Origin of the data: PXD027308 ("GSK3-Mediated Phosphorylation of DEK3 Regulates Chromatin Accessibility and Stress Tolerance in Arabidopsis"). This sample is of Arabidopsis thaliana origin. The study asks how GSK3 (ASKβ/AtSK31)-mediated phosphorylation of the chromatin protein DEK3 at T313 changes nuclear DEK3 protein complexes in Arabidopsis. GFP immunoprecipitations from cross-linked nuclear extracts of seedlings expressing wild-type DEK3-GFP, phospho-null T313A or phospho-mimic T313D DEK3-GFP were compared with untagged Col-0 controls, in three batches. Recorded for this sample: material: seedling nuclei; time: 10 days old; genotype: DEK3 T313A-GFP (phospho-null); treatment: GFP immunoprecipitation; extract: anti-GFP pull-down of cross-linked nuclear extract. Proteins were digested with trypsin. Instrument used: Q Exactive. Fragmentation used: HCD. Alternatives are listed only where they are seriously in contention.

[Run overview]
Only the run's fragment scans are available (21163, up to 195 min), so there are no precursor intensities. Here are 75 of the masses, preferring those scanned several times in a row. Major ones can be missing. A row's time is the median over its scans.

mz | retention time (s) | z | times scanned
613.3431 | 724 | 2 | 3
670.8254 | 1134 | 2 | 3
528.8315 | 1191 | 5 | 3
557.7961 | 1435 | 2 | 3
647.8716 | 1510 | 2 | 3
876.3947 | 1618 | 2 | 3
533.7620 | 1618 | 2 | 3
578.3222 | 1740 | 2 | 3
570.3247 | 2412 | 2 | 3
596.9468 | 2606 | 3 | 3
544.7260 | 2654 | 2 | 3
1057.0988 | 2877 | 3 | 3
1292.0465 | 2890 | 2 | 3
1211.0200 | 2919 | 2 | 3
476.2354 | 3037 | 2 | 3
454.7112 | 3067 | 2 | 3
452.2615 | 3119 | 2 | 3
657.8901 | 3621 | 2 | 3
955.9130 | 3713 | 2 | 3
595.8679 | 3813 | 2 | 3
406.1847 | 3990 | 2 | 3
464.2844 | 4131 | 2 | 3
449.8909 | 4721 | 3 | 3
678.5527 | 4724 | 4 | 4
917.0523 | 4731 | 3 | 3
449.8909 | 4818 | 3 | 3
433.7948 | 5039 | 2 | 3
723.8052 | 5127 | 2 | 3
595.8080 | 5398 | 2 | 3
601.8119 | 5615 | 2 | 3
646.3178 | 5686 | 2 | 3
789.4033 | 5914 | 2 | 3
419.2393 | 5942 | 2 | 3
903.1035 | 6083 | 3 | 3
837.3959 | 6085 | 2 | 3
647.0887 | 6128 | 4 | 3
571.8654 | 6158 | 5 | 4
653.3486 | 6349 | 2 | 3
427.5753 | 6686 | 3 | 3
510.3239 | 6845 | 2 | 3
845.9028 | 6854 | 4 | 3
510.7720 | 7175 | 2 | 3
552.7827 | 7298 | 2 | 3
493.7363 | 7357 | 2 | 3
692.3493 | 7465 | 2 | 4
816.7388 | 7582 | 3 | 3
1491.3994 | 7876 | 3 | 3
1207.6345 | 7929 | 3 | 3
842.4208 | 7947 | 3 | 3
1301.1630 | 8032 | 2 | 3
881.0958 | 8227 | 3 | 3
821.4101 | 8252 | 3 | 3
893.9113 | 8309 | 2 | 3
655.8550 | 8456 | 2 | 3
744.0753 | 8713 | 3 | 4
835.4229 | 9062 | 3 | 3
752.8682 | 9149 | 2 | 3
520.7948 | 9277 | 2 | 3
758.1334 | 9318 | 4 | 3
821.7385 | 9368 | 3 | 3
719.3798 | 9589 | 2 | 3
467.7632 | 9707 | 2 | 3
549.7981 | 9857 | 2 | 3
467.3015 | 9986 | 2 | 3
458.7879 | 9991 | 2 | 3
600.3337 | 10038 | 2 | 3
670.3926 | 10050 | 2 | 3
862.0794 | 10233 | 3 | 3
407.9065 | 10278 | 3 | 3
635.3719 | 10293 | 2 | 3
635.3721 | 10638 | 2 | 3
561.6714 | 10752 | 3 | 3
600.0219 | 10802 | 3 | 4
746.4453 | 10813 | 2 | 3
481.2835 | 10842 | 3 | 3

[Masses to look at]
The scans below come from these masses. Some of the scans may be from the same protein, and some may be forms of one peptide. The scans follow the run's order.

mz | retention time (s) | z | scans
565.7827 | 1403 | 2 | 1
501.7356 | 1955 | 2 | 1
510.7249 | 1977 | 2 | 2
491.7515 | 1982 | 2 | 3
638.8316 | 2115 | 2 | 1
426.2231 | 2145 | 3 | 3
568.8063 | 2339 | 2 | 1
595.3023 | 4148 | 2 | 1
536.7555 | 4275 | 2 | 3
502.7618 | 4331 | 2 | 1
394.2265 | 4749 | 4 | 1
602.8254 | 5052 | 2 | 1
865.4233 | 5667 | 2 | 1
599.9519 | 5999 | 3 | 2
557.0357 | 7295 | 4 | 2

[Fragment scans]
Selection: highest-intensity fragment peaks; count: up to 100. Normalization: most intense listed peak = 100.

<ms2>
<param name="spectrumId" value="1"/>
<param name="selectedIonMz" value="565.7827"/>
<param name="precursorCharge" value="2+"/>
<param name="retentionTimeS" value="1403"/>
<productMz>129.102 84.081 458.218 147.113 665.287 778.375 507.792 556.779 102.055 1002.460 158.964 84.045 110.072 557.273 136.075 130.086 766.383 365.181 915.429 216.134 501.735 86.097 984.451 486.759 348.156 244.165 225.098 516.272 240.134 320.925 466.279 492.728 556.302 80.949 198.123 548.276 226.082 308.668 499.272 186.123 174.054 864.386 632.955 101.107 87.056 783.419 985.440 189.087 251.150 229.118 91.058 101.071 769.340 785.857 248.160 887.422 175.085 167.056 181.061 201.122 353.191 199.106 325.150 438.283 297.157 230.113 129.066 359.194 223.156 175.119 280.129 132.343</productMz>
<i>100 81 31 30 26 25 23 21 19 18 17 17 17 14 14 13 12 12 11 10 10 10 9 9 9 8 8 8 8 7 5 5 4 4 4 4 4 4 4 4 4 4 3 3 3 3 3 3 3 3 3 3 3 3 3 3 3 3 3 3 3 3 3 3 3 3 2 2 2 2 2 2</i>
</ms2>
Peptide: KSHLGNEW(diox)K
Estimated confidence: 90%
From: Small ribosomal subunit protein uS12y (RPS23B, P49201)
Interpreted peaks: imm E-H2O at 84.05, imm K-NH3 at 84.08, imm L/I at 86.10, imm N at 87.06, a1 at 101.11, imm E at 102.06, imm H at 110.07, y1-H2O at 129.10, y1-NH3 at 130.09, y1 at 147.11, b2-H2O at 198.12, b2-NH3 at 199.11, b2 at 216.13, int HL-CO at 223.16, int SH at 225.10, int HL at 251.15, y2-NH3 at 348.16, b3 at 353.19, y2 at 365.18, a4 at 438.28, y7++ at 458.22, b4 at 466.28, b8++ at 492.73, y8++ at 501.74, precursor-H2O++ at 556.78, precursor-NH3++ at 557.27, y5 at 665.29, b7 at 766.38, y6 at 778.38, y7 at 915.43, b8 at 984.45, y8-NH3 at 985.44, y8 at 1002.46

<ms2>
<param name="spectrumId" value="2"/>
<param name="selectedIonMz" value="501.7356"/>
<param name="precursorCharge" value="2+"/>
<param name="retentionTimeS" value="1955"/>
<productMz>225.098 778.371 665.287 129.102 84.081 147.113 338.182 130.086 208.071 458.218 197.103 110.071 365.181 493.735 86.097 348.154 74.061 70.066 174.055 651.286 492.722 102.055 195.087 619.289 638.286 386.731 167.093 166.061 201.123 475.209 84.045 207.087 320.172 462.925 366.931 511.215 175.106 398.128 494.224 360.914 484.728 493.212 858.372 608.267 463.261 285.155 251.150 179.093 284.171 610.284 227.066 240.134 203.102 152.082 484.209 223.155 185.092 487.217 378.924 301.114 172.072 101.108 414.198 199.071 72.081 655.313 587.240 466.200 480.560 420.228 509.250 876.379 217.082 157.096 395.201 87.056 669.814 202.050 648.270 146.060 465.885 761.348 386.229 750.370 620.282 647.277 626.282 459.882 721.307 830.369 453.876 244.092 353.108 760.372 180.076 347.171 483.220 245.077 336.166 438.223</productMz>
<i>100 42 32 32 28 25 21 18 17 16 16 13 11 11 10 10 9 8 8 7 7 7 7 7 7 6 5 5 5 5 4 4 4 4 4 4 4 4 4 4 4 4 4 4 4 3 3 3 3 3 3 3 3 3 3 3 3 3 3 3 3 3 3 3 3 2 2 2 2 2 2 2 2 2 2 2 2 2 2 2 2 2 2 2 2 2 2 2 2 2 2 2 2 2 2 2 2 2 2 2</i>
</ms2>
Compared with scan 1, this peptide measures about 128.09 Da lighter. The peaks in common include scan 1's y1, y2, y5, y6 and y7++. Shifted by that mass: scan 1's b3 to 225.10 (b2 here), b4 to 338.18 (b3 here), b7 to 638.29 (b6 here).
Peptide: SHLGNEW(diox)K
Estimated confidence: 90%
From: Small ribosomal subunit protein uS12y (RPS23B, P49201)
Interpreted peaks: imm E-H2O at 84.05, imm K-NH3 at 84.08, imm L/I at 86.10, imm N at 87.06, imm K at 101.11, imm E at 102.06, imm H at 110.07, y1-H2O at 129.10, y1-NH3 at 130.09, y1 at 147.11, int GN at 172.07, a2 at 197.10, b2-H2O at 207.09, int HL-CO at 223.16, b2 at 225.10, int NE at 244.09, int HL at 251.15, int LGN at 285.16, int GNE at 301.11, b3-H2O at 320.17, b3 at 338.18, y2-H2O at 347.17, y2-NH3 at 348.15, y2 at 365.18, b4 at 395.20, int LGNE at 414.20, y7++ at 458.22, y3 at 494.22, b5 at 509.25, y4 at 608.27, b6-H2O at 620.28, b6 at 638.29, y5-H2O at 647.28, y5 at 665.29, y6-NH3 at 761.35, y6 at 778.37

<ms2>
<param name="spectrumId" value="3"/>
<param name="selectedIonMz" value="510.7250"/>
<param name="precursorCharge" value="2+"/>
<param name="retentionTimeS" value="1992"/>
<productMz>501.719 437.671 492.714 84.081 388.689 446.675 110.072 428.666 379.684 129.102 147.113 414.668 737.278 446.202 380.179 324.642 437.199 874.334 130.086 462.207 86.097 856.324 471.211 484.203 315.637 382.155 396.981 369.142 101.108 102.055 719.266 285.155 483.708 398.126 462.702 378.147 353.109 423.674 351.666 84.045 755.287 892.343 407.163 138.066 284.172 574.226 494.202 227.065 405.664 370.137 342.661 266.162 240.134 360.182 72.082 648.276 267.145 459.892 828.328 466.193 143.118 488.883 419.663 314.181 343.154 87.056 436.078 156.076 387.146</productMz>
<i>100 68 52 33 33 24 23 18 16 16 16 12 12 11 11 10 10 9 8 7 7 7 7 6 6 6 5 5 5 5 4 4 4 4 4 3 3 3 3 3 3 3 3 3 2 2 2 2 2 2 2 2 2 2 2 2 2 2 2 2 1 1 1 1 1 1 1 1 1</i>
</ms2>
Peptide: no reliable match

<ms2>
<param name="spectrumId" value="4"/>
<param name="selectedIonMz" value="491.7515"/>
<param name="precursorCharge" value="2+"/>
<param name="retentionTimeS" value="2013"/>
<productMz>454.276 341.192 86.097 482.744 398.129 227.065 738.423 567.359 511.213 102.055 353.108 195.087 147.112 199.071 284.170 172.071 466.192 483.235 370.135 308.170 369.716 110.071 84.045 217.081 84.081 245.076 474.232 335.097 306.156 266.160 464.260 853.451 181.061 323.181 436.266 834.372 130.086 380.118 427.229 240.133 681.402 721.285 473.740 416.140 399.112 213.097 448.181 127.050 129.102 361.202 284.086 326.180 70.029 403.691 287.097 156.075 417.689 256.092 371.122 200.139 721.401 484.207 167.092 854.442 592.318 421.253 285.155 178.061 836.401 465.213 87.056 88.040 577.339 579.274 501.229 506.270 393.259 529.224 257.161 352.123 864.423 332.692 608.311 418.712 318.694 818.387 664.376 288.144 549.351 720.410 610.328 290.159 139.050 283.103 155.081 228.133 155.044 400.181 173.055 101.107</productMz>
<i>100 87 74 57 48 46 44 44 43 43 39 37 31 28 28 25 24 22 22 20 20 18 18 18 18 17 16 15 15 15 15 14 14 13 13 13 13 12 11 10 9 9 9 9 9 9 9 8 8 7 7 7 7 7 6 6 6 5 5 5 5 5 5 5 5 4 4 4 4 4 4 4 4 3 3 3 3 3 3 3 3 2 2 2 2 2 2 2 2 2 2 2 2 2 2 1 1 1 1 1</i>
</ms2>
Peptide: EDGNILGHK
Estimated confidence: 99%
From: Green fluorescent protein (GFP, P42212, Aequorea victoria)
Interpreted peaks: imm E-H2O at 84.05, imm K-NH3 at 84.08, imm L/I at 86.10, imm N at 87.06, imm D at 88.04, imm K at 101.11, a1 at 102.06, imm H at 110.07, y1-H2O at 129.10, y1-NH3 at 130.09, y1 at 147.11, int GH-CO at 167.09, int GN at 172.07, int DG at 173.06, int GH at 195.09, int NI-CO at 200.14, a2 at 217.08, b2-H2O at 227.07, int NI at 228.13, b2 at 245.08, y2-H2O at 266.16, b3-H2O at 284.09, y2 at 284.17, int GNI at 285.16, int DGN at 287.10, int LGH at 308.17, y3-H2O at 323.18, y6-NH3++ at 332.69, y3 at 341.19, y7-NH3++ at 361.20, y7++ at 369.72, b4-H2O at 398.13, b4-NH3 at 399.11, int DGNI at 400.18, b4 at 416.14, y8-NH3++ at 418.71, int ILGH at 421.25, y8++ at 427.23, y4-H2O at 436.27, y4 at 454.28, precursor-H2O++ at 482.74, precursor-NH3++ at 483.24, a5 at 501.23, b5-H2O at 511.21, b5 at 529.22, y5 at 567.36, y6-NH3 at 664.38, y6 at 681.40, y7-NH3 at 721.40, y7 at 738.42, y8 at 853.45

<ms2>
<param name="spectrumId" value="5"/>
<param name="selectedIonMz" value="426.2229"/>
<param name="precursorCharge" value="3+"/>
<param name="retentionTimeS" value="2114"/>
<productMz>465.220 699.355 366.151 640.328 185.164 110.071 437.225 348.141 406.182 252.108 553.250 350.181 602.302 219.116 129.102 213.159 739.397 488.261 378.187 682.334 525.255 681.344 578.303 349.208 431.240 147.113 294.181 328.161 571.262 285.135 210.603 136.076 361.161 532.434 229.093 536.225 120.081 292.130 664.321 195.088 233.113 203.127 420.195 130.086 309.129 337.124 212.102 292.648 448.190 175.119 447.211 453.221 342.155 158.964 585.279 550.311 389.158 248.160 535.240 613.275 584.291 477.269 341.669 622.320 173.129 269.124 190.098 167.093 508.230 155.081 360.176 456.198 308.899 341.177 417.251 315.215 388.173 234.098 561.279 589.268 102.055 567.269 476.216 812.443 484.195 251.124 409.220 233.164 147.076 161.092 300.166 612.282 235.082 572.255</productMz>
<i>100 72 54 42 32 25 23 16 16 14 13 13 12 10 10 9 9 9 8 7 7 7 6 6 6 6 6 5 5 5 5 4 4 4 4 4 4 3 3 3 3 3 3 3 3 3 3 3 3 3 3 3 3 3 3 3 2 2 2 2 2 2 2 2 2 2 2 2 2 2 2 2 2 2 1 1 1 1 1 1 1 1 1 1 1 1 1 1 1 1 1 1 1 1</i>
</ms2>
Peptide: HNNVIPNGHFK
Estimated confidence: 99%
From: Large ribosomal subunit protein eL13z (RPL13B, P41127) (or a close relative)
Interpreted peaks: imm H at 110.07, imm F at 120.08, y1-H2O at 129.10, y1-NH3 at 130.09, y1 at 147.11, int GH-CO at 167.09, int VI-CO at 185.16, int GH at 195.09, int PN at 212.10, int VI at 213.16, int NN at 229.09, b4++ at 233.11, b2-H2O at 234.10, b2-NH3 at 235.08, b2 at 252.11, int PNG at 269.12, int HF at 285.14, y2 at 294.18, int NGH at 309.13, int NNV at 328.16, y6-NH3++ at 341.67, int GHF at 342.16, b3-H2O at 348.14, y6++ at 350.18, b3 at 366.15, int PNGH at 406.18, y3 at 431.24, a4 at 437.23, b4-H2O at 447.21, b4-NH3 at 448.19, int NGHF at 456.20, b4 at 465.22, y4 at 488.26, a5 at 550.31, int PNGHF at 553.25, b5-NH3 at 561.28, b5 at 578.30, y5-NH3 at 585.28, y5 at 602.30, y6-NH3 at 682.33, y6 at 699.36, y7 at 812.44

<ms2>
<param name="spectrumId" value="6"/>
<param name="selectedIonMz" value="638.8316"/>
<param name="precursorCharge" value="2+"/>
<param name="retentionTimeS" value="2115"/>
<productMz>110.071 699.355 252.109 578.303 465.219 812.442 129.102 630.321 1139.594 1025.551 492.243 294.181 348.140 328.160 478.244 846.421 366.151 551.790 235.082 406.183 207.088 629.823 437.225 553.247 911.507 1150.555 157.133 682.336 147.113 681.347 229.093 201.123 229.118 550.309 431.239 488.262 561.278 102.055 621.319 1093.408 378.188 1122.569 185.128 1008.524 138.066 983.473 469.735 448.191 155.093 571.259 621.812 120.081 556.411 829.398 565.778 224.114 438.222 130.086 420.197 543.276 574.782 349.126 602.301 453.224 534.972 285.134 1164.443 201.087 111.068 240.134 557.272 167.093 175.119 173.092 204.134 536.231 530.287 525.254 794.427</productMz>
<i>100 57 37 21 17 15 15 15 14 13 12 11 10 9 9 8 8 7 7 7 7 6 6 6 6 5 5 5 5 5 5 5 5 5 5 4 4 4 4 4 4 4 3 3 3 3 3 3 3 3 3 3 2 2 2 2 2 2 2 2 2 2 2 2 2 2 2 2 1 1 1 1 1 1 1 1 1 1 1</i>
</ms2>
Same neutral mass as scan 5, at another charge and at about the same time. Shared peaks include that scan's b5, y1, y2, y3, y4, y5, y6 and y7.
Peptide: HNNVIPNGHFK
Estimated confidence: 99%
From: Large ribosomal subunit protein eL13z (RPL13B, P41127) (or a close relative)
Interpreted peaks: imm H at 110.07, imm F at 120.08, y1-H2O at 129.10, y1-NH3 at 130.09, y1 at 147.11, a2 at 224.11, int NN at 229.09, b2-NH3 at 235.08, b2 at 252.11, int HF at 285.13, y2 at 294.18, int NNV at 328.16, b3-H2O at 348.14, b3-NH3 at 349.13, b3 at 366.15, int PNGH at 406.18, y3 at 431.24, a4 at 437.23, b4-NH3 at 448.19, b4 at 465.22, y4 at 488.26, b9++ at 492.24, a5 at 550.31, int PNGHF at 553.25, b5-NH3 at 561.28, b10++ at 565.78, b5 at 578.30, y5 at 602.30, precursor-H2O++ at 629.82, precursor-NH3++ at 630.32, y6-NH3 at 682.34, y6 at 699.36, y7 at 812.44, b8-NH3 at 829.40, b8 at 846.42, y8 at 911.51, b9 at 983.47, y9-NH3 at 1008.52, y9 at 1025.55, y10-NH3 at 1122.57, y10 at 1139.59

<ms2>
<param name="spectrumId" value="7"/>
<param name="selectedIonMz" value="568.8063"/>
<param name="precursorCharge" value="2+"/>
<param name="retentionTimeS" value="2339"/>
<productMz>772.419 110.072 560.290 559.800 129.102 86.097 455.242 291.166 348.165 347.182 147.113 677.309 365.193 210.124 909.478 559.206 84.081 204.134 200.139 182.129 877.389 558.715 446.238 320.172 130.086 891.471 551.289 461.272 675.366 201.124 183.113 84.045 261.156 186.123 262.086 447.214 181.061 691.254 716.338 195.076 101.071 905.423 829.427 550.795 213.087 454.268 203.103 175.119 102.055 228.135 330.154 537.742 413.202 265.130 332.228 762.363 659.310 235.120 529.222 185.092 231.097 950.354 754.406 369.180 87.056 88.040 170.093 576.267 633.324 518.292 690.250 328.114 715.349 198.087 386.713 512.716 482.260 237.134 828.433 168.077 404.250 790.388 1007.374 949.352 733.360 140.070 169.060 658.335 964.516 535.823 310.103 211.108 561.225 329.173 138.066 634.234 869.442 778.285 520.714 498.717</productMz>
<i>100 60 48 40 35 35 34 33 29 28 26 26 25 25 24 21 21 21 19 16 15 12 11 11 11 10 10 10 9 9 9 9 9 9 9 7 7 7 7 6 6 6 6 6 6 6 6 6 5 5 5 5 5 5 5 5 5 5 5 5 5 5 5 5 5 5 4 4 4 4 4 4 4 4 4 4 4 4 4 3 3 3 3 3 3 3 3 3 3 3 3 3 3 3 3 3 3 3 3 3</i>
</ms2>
Peptide: QVHPDVGISGK
Estimated confidence: 99%
From: Histone H2B.4 (At2g37470, Q9ZUS0)
Interpreted peaks: imm Q-NH3 at 84.05, imm K-NH3 at 84.08, imm L/I at 86.10, imm D at 88.04, a1 at 101.07, imm H at 110.07, y1-H2O at 129.10, y1-NH3 at 130.09, y1 at 147.11, int IS-H2O at 183.11, int PD-CO at 185.09, y2-H2O at 186.12, a2 at 200.14, int IS at 201.12, y2 at 204.13, b2-H2O at 210.12, b2-NH3 at 211.11, int PD at 213.09, b2 at 228.14, int HP at 235.12, int VH at 237.13, y3 at 291.17, b3-H2O at 347.18, b3-NH3 at 348.17, b3 at 365.19, y8++ at 386.71, y4 at 404.25, y9-H2O++ at 446.24, y9++ at 455.24, y5 at 461.27, int PDVGI at 482.26, precursor-H2O++ at 559.80, precursor-NH3++ at 560.29, b6-H2O at 658.34, b6-NH3 at 659.31, y7 at 675.37, b7-H2O at 715.35, b7-NH3 at 716.34, b7 at 733.36, y8-H2O at 754.41, y8 at 772.42, b8-H2O at 828.43, b8-NH3 at 829.43, y9-H2O at 891.47, y9 at 909.48

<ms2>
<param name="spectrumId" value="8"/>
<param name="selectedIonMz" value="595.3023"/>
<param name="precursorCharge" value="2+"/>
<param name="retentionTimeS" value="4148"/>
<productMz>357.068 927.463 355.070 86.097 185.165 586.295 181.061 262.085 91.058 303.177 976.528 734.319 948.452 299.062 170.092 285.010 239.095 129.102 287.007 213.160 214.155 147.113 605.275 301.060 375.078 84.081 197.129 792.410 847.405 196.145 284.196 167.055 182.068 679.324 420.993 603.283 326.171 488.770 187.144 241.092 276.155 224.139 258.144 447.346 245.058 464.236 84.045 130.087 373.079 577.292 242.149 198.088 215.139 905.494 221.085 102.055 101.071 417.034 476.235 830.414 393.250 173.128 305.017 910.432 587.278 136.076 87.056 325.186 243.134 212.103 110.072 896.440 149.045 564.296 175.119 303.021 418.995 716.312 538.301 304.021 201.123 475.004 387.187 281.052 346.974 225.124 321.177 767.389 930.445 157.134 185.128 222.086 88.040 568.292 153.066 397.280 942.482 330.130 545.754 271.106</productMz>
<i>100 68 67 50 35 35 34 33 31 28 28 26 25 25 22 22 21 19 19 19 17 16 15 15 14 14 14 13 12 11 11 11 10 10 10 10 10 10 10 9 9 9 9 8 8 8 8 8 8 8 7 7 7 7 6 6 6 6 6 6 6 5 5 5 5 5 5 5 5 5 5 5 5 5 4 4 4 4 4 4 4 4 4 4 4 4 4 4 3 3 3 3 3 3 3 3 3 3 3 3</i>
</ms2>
Peptide: QLTLEEAEEK
Estimated confidence: 99%
From: Transcription initiation factor IIF subunit alpha (RAP74, Q9SU25)
Interpreted peaks: imm E-H2O at 84.05, imm K-NH3 at 84.08, imm L/I at 86.10, a1 at 101.07, imm E at 102.06, y1-H2O at 129.10, y1-NH3 at 130.09, y1 at 147.11, a2 at 214.16, b2-H2O at 224.14, b2-NH3 at 225.12, b2 at 242.15, y2-H2O at 258.14, y2 at 276.16, b3-H2O at 325.19, b3-NH3 at 326.17, int EEA at 330.13, y3-H2O at 387.19, y4 at 476.24, b5-NH3 at 568.29, precursor-H2O++ at 586.30, y5 at 605.28, y6-H2O at 716.31, y6 at 734.32, b7-H2O at 767.39, y7 at 847.41, b8-H2O at 896.44, y8-H2O at 930.45, y8 at 948.45

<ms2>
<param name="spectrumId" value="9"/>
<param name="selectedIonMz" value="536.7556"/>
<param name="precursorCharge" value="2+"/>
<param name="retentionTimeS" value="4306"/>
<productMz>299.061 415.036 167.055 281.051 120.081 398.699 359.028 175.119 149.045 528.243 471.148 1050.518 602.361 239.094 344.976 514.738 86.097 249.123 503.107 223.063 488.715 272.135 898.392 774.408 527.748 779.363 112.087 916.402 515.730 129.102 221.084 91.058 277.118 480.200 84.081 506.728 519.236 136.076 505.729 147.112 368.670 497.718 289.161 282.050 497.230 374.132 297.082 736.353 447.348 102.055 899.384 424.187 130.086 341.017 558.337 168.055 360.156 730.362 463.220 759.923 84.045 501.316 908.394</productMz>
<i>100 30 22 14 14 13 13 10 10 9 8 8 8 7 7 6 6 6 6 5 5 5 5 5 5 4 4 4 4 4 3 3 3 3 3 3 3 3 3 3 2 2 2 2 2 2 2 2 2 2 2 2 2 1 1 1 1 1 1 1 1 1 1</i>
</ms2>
Peptide: FEGDTLVNR, carrying a sodium ion in place of a proton (+21.982 Da) at an undetermined site
Estimated confidence: 90%
From: Green fluorescent protein (GFP, P42212, Aequorea victoria)
Interpreted peaks: imm E-H2O at 84.05, imm L/I at 86.10, imm E at 102.06, imm R-NH3 at 112.09, imm F at 120.08, y1 at 175.12, a2 at 249.12, y2-NH3 at 272.14, b2 at 277.12, y2 at 289.16, y7++ at 398.70, y8++ at 463.22, b4 at 471.15, y4 at 501.32, precursor-H2O++ at 527.75, precursor-NH3++ at 528.24, y5 at 602.36, y7-NH3 at 779.36, b8 at 898.39

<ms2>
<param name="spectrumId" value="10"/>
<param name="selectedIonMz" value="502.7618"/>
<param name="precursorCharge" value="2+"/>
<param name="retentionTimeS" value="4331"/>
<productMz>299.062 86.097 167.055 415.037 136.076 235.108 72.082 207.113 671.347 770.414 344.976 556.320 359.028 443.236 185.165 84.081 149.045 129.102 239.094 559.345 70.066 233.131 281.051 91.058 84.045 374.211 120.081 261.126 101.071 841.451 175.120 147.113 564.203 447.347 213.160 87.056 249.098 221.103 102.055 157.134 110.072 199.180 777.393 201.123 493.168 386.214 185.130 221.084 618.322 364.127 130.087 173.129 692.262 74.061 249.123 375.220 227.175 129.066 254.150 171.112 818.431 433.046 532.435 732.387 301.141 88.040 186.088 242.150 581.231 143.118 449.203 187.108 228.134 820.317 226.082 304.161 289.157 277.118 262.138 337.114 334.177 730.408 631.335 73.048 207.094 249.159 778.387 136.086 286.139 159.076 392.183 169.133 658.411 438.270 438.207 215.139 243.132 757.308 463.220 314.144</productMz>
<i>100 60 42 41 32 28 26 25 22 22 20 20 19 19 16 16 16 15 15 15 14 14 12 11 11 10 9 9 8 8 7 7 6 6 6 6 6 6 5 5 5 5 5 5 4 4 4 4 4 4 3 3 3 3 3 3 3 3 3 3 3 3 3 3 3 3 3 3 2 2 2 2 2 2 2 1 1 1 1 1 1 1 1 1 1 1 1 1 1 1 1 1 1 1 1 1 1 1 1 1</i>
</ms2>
Peptide: YAVDLGPNR
Estimated confidence: 99%
From: DUF724 domain-containing protein 7 (DUF7, Q8H0V4)
Interpreted peaks: imm P at 70.07, imm V at 72.08, imm L/I at 86.10, imm N at 87.06, imm D at 88.04, imm Y at 136.08, y1 at 175.12, a2 at 207.11, b2 at 235.11, int AVD at 286.14, b3 at 334.18, y3 at 386.21, y4 at 443.24, b4 at 449.20, y5 at 556.32, y6 at 671.35, y7 at 770.41, y8 at 841.45

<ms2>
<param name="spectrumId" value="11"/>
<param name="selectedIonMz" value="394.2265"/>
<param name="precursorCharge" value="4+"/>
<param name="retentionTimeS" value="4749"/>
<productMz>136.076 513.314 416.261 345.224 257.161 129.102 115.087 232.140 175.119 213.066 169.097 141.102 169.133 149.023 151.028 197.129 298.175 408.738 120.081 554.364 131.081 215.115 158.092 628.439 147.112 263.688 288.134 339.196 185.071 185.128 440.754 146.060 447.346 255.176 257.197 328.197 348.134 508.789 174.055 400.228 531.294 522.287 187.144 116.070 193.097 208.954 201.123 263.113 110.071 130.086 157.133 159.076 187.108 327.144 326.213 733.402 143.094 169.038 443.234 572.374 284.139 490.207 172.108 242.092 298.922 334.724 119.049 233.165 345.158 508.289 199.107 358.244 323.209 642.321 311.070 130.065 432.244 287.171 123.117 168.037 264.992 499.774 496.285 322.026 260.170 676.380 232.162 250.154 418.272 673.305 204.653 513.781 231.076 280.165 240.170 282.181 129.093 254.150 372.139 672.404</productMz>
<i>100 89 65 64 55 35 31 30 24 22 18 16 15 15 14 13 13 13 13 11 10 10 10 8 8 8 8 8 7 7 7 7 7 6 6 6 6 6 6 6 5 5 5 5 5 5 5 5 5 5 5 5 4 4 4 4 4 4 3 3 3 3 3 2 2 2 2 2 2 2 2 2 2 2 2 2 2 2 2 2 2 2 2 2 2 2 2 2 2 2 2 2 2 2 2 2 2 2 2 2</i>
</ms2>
Peptide: KKPVTPW(kyn)GYPALGR
Estimated confidence: 90%
From: Large ribosomal subunit protein uL2cz/uL2cy (rpl2-A, P56791)
Interpreted peaks: b2++ at 129.10, imm Y at 136.08, int PA-CO at 141.10, int AL-CO at 157.13, y1-NH3 at 158.09, int PA at 169.10, int PV-CO at 169.13, y1 at 175.12, int AL at 185.13, int PV at 197.13, int TP at 199.11, int VT at 201.12, y2-NH3 at 215.12, y2 at 232.14, b2-NH3 at 240.17, y5++ at 257.16, b2 at 257.20, int PVT-H2O at 280.17, int PAL at 282.18, int PW(kyn) at 288.13, int PVT at 298.18, b6++ at 326.21, y3-NH3 at 328.20, int PW(kyn)G at 345.16, y3 at 345.22, y4 at 416.26, b8-H2O++ at 440.75, y5-NH3 at 496.29, y5 at 513.31, b9-H2O++ at 522.29, b9++ at 531.29, b5 at 554.36, int PVTPW(kyn)G at 642.32, y6 at 676.38, y7 at 733.40

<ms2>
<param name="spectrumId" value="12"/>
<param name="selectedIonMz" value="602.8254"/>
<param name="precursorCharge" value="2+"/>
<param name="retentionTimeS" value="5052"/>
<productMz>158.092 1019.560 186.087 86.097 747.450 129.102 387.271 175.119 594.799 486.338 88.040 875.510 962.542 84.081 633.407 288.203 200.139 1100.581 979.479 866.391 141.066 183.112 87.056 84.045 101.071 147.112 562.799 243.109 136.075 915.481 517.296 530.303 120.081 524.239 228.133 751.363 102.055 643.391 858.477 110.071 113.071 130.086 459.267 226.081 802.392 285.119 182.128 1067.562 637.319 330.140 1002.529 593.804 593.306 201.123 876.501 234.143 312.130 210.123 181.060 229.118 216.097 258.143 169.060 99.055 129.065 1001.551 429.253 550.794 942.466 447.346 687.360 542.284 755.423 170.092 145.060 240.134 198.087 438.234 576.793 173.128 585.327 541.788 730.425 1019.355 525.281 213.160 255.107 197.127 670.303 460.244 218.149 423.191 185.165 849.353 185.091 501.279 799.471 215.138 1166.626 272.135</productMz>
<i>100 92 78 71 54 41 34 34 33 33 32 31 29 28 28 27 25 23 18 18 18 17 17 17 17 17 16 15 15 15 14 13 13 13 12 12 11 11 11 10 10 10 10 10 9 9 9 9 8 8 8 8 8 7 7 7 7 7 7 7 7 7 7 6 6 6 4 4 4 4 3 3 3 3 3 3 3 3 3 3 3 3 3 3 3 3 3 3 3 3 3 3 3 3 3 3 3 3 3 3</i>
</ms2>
Peptide: NAGSQNFVVLR
Estimated confidence: 99%
From: Transcription initiation factor IIF subunit alpha (RAP74, Q9SU25)
Interpreted peaks: imm Q-NH3 at 84.05, imm L/I at 86.10, a1 at 87.06, imm Q at 101.07, imm F at 120.08, int AG at 129.07, int GS at 145.06, a2 at 158.09, b2-NH3 at 169.06, y1 at 175.12, int VL-CO at 185.17, b2 at 186.09, int SQ-H2O at 198.09, int VL at 213.16, int SQ at 216.10, b3-NH3 at 226.08, b3 at 243.11, y2 at 288.20, b4-H2O at 312.13, b4 at 330.14, y3 at 387.27, y4 at 486.34, y9-H2O++ at 501.28, y5 at 633.41, y6-NH3 at 730.43, y6 at 747.45, y7-NH3 at 858.48, y7 at 875.51, y8 at 962.54, y9-H2O at 1001.55, y9-NH3 at 1002.53, y9 at 1019.56

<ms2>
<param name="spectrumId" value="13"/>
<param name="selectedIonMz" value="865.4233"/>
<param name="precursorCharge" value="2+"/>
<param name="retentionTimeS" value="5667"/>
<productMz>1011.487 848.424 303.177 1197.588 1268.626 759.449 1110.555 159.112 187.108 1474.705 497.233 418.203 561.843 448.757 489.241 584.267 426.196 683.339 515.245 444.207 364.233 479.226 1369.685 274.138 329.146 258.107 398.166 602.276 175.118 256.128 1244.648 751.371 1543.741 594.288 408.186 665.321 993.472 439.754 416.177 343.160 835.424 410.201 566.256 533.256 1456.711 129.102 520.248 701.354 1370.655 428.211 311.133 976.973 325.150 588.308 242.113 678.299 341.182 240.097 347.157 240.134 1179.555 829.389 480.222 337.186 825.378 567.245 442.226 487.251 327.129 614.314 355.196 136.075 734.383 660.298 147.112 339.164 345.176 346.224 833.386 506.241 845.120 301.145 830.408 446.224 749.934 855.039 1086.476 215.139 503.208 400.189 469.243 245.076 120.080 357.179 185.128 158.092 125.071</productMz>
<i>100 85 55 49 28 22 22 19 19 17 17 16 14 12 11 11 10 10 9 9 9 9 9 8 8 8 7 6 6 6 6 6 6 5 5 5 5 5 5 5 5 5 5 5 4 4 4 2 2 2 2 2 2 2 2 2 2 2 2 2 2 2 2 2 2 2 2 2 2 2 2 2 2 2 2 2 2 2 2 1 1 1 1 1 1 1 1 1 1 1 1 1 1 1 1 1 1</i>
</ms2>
Peptide: SVSSTASVYPYVAN(deam)GAR
Estimated confidence: 99%
From: H15 domain-containing protein (C24_LOCUS13037, A0A5S9XER3)
Interpreted peaks: imm Y at 136.08, y1-NH3 at 158.09, a2 at 159.11, y1 at 175.12, b2 at 187.11, b3-H2O at 256.13, b3 at 274.14, y3 at 303.18, b4-H2O at 343.16, int SSTA at 347.16, y4 at 418.20, b5-H2O at 444.21, y5 at 489.24, b6-H2O at 515.25, b6 at 533.26, y6 at 588.31, b7-H2O at 602.28, y7 at 751.37, y8 at 848.42, y9 at 1011.49, y10 at 1110.56, y11 at 1197.59, y12 at 1268.63, y14 at 1456.71, y15 at 1543.74

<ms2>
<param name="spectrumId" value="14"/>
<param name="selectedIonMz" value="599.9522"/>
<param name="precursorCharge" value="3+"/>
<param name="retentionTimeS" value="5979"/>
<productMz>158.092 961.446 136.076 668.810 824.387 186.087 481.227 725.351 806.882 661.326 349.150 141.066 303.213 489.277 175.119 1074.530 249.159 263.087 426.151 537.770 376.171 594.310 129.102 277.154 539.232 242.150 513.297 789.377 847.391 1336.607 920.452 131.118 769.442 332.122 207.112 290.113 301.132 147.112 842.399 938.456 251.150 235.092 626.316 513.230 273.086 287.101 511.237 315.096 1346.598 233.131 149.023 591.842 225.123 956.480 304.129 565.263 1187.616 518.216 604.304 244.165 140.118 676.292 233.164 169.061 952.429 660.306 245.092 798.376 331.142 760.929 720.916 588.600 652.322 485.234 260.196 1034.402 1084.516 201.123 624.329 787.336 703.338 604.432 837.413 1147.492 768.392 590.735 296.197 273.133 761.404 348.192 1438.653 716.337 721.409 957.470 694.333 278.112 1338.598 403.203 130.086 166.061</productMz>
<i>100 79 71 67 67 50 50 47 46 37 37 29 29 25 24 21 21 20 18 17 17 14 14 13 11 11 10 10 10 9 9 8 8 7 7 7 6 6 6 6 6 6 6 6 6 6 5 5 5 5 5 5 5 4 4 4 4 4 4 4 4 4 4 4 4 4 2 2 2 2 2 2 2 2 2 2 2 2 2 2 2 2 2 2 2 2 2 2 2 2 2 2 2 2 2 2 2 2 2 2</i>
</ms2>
Peptide: NAYIC[+45.9877]LIHYGDGEKR
Estimated confidence: 90%
From: Large ribosomal subunit protein uL2cz/uL2cy (rpl2-A, P56791)
Interpreted peaks: imm Y at 136.08, a2 at 158.09, b2-NH3 at 169.06, y1 at 175.12, b2 at 186.09, int IC[+45.9877]-CO at 235.09, int YI-CO at 249.16, int IH at 251.15, int IC[+45.9877] at 263.09, int YI at 277.15, y2 at 303.21, b3-H2O at 331.14, b3-NH3 at 332.12, int AYI at 348.19, b3 at 349.15, int IC[+45.9877]L at 376.17, int YIC[+45.9877] at 426.15, y8++ at 481.23, y4 at 489.28, int C[+45.9877]LIH at 513.23, y9++ at 537.77, int YIC[+45.9877]L at 539.23, y10++ at 594.31, y5 at 604.30, y6 at 661.33, y11++ at 668.81, y12++ at 725.35, y13-NH3++ at 798.38, y13++ at 806.88, y7 at 824.39, y14++ at 842.40, y8 at 961.45, y9 at 1074.53, y10 at 1187.62, y11 at 1336.61

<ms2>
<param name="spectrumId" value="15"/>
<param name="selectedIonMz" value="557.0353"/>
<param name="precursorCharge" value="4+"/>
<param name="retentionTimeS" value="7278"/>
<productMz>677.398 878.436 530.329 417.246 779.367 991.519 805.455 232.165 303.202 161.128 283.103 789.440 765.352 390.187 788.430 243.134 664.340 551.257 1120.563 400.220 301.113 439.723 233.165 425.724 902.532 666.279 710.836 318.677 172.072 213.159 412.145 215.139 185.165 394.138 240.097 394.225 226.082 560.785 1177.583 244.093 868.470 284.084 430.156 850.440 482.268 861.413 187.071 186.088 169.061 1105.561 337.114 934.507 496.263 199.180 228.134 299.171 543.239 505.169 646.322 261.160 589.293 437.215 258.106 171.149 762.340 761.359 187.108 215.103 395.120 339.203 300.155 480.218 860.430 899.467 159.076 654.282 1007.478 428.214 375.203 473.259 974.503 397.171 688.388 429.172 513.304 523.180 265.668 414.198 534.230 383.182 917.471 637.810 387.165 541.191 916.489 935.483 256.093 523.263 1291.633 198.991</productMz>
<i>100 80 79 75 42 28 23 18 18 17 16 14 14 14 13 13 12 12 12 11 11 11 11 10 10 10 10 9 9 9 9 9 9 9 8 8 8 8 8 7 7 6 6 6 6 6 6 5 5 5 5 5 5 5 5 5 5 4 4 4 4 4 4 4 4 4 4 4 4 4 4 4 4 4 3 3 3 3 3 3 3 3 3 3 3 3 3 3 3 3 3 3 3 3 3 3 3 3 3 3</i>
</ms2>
Peptide: no confident match

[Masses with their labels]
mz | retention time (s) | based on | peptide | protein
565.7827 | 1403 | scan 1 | KSHLGNEW(diox)K | RPS23B
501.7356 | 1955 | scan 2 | SHLGNEW(diox)K | RPS23B
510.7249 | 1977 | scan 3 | unassigned | -
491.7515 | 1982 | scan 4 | EDGNILGHK | GFP
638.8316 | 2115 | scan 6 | HNNVIPNGHFK | RPL13B (or a close relative)
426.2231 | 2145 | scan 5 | HNNVIPNGHFK | RPL13B (or a close relative)
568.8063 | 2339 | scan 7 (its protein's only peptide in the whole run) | QVHPDVGISGK | At2g37470 (rests on one peptide)
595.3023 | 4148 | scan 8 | QLTLEEAEEK | RAP74
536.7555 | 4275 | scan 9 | FEGDTLVNR with a sodium ion in place of a proton (+21.982 Da) (unlocalised) | GFP
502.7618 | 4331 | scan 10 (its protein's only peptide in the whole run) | YAVDLGPNR | DUF7 (rests on one peptide)
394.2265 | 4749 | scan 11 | KKPVTPW(kyn)GYPALGR | rpl2-A
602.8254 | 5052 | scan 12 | NAGSQNFVVLR | RAP74
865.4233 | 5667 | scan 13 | SVSSTASVYPYVAN(deam)GAR | H15 domain-containing protein (A0A5S9XER3)
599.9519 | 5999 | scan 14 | NAYIC[+45.9877]LIHYGDGEKR | rpl2-A
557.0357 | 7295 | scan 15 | unassigned | -

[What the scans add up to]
- Scans 1 and 2: 2 peptides of Small ribosomal subunit protein uS12y (RPS23B, P49201). These scans cover residues 29-37 of its 142 residues.
- Scans 4 and 9: 2 peptides of Green fluorescent protein (GFP, P42212, Aequorea victoria). These scans cover residues 114-122 and 132-140 of its 238 residues.
- Scans 8 and 12: 2 peptides of Transcription initiation factor IIF subunit alpha (RAP74, Q9SU25). These scans cover residues 168-177 and 531-541 of its 649 residues.
- Scans 11 and 14: 2 peptides of Large ribosomal subunit protein uL2cz/uL2cy (rpl2-A, P56791). These scans cover residues 86-100 and 242-255 of its 274 residues.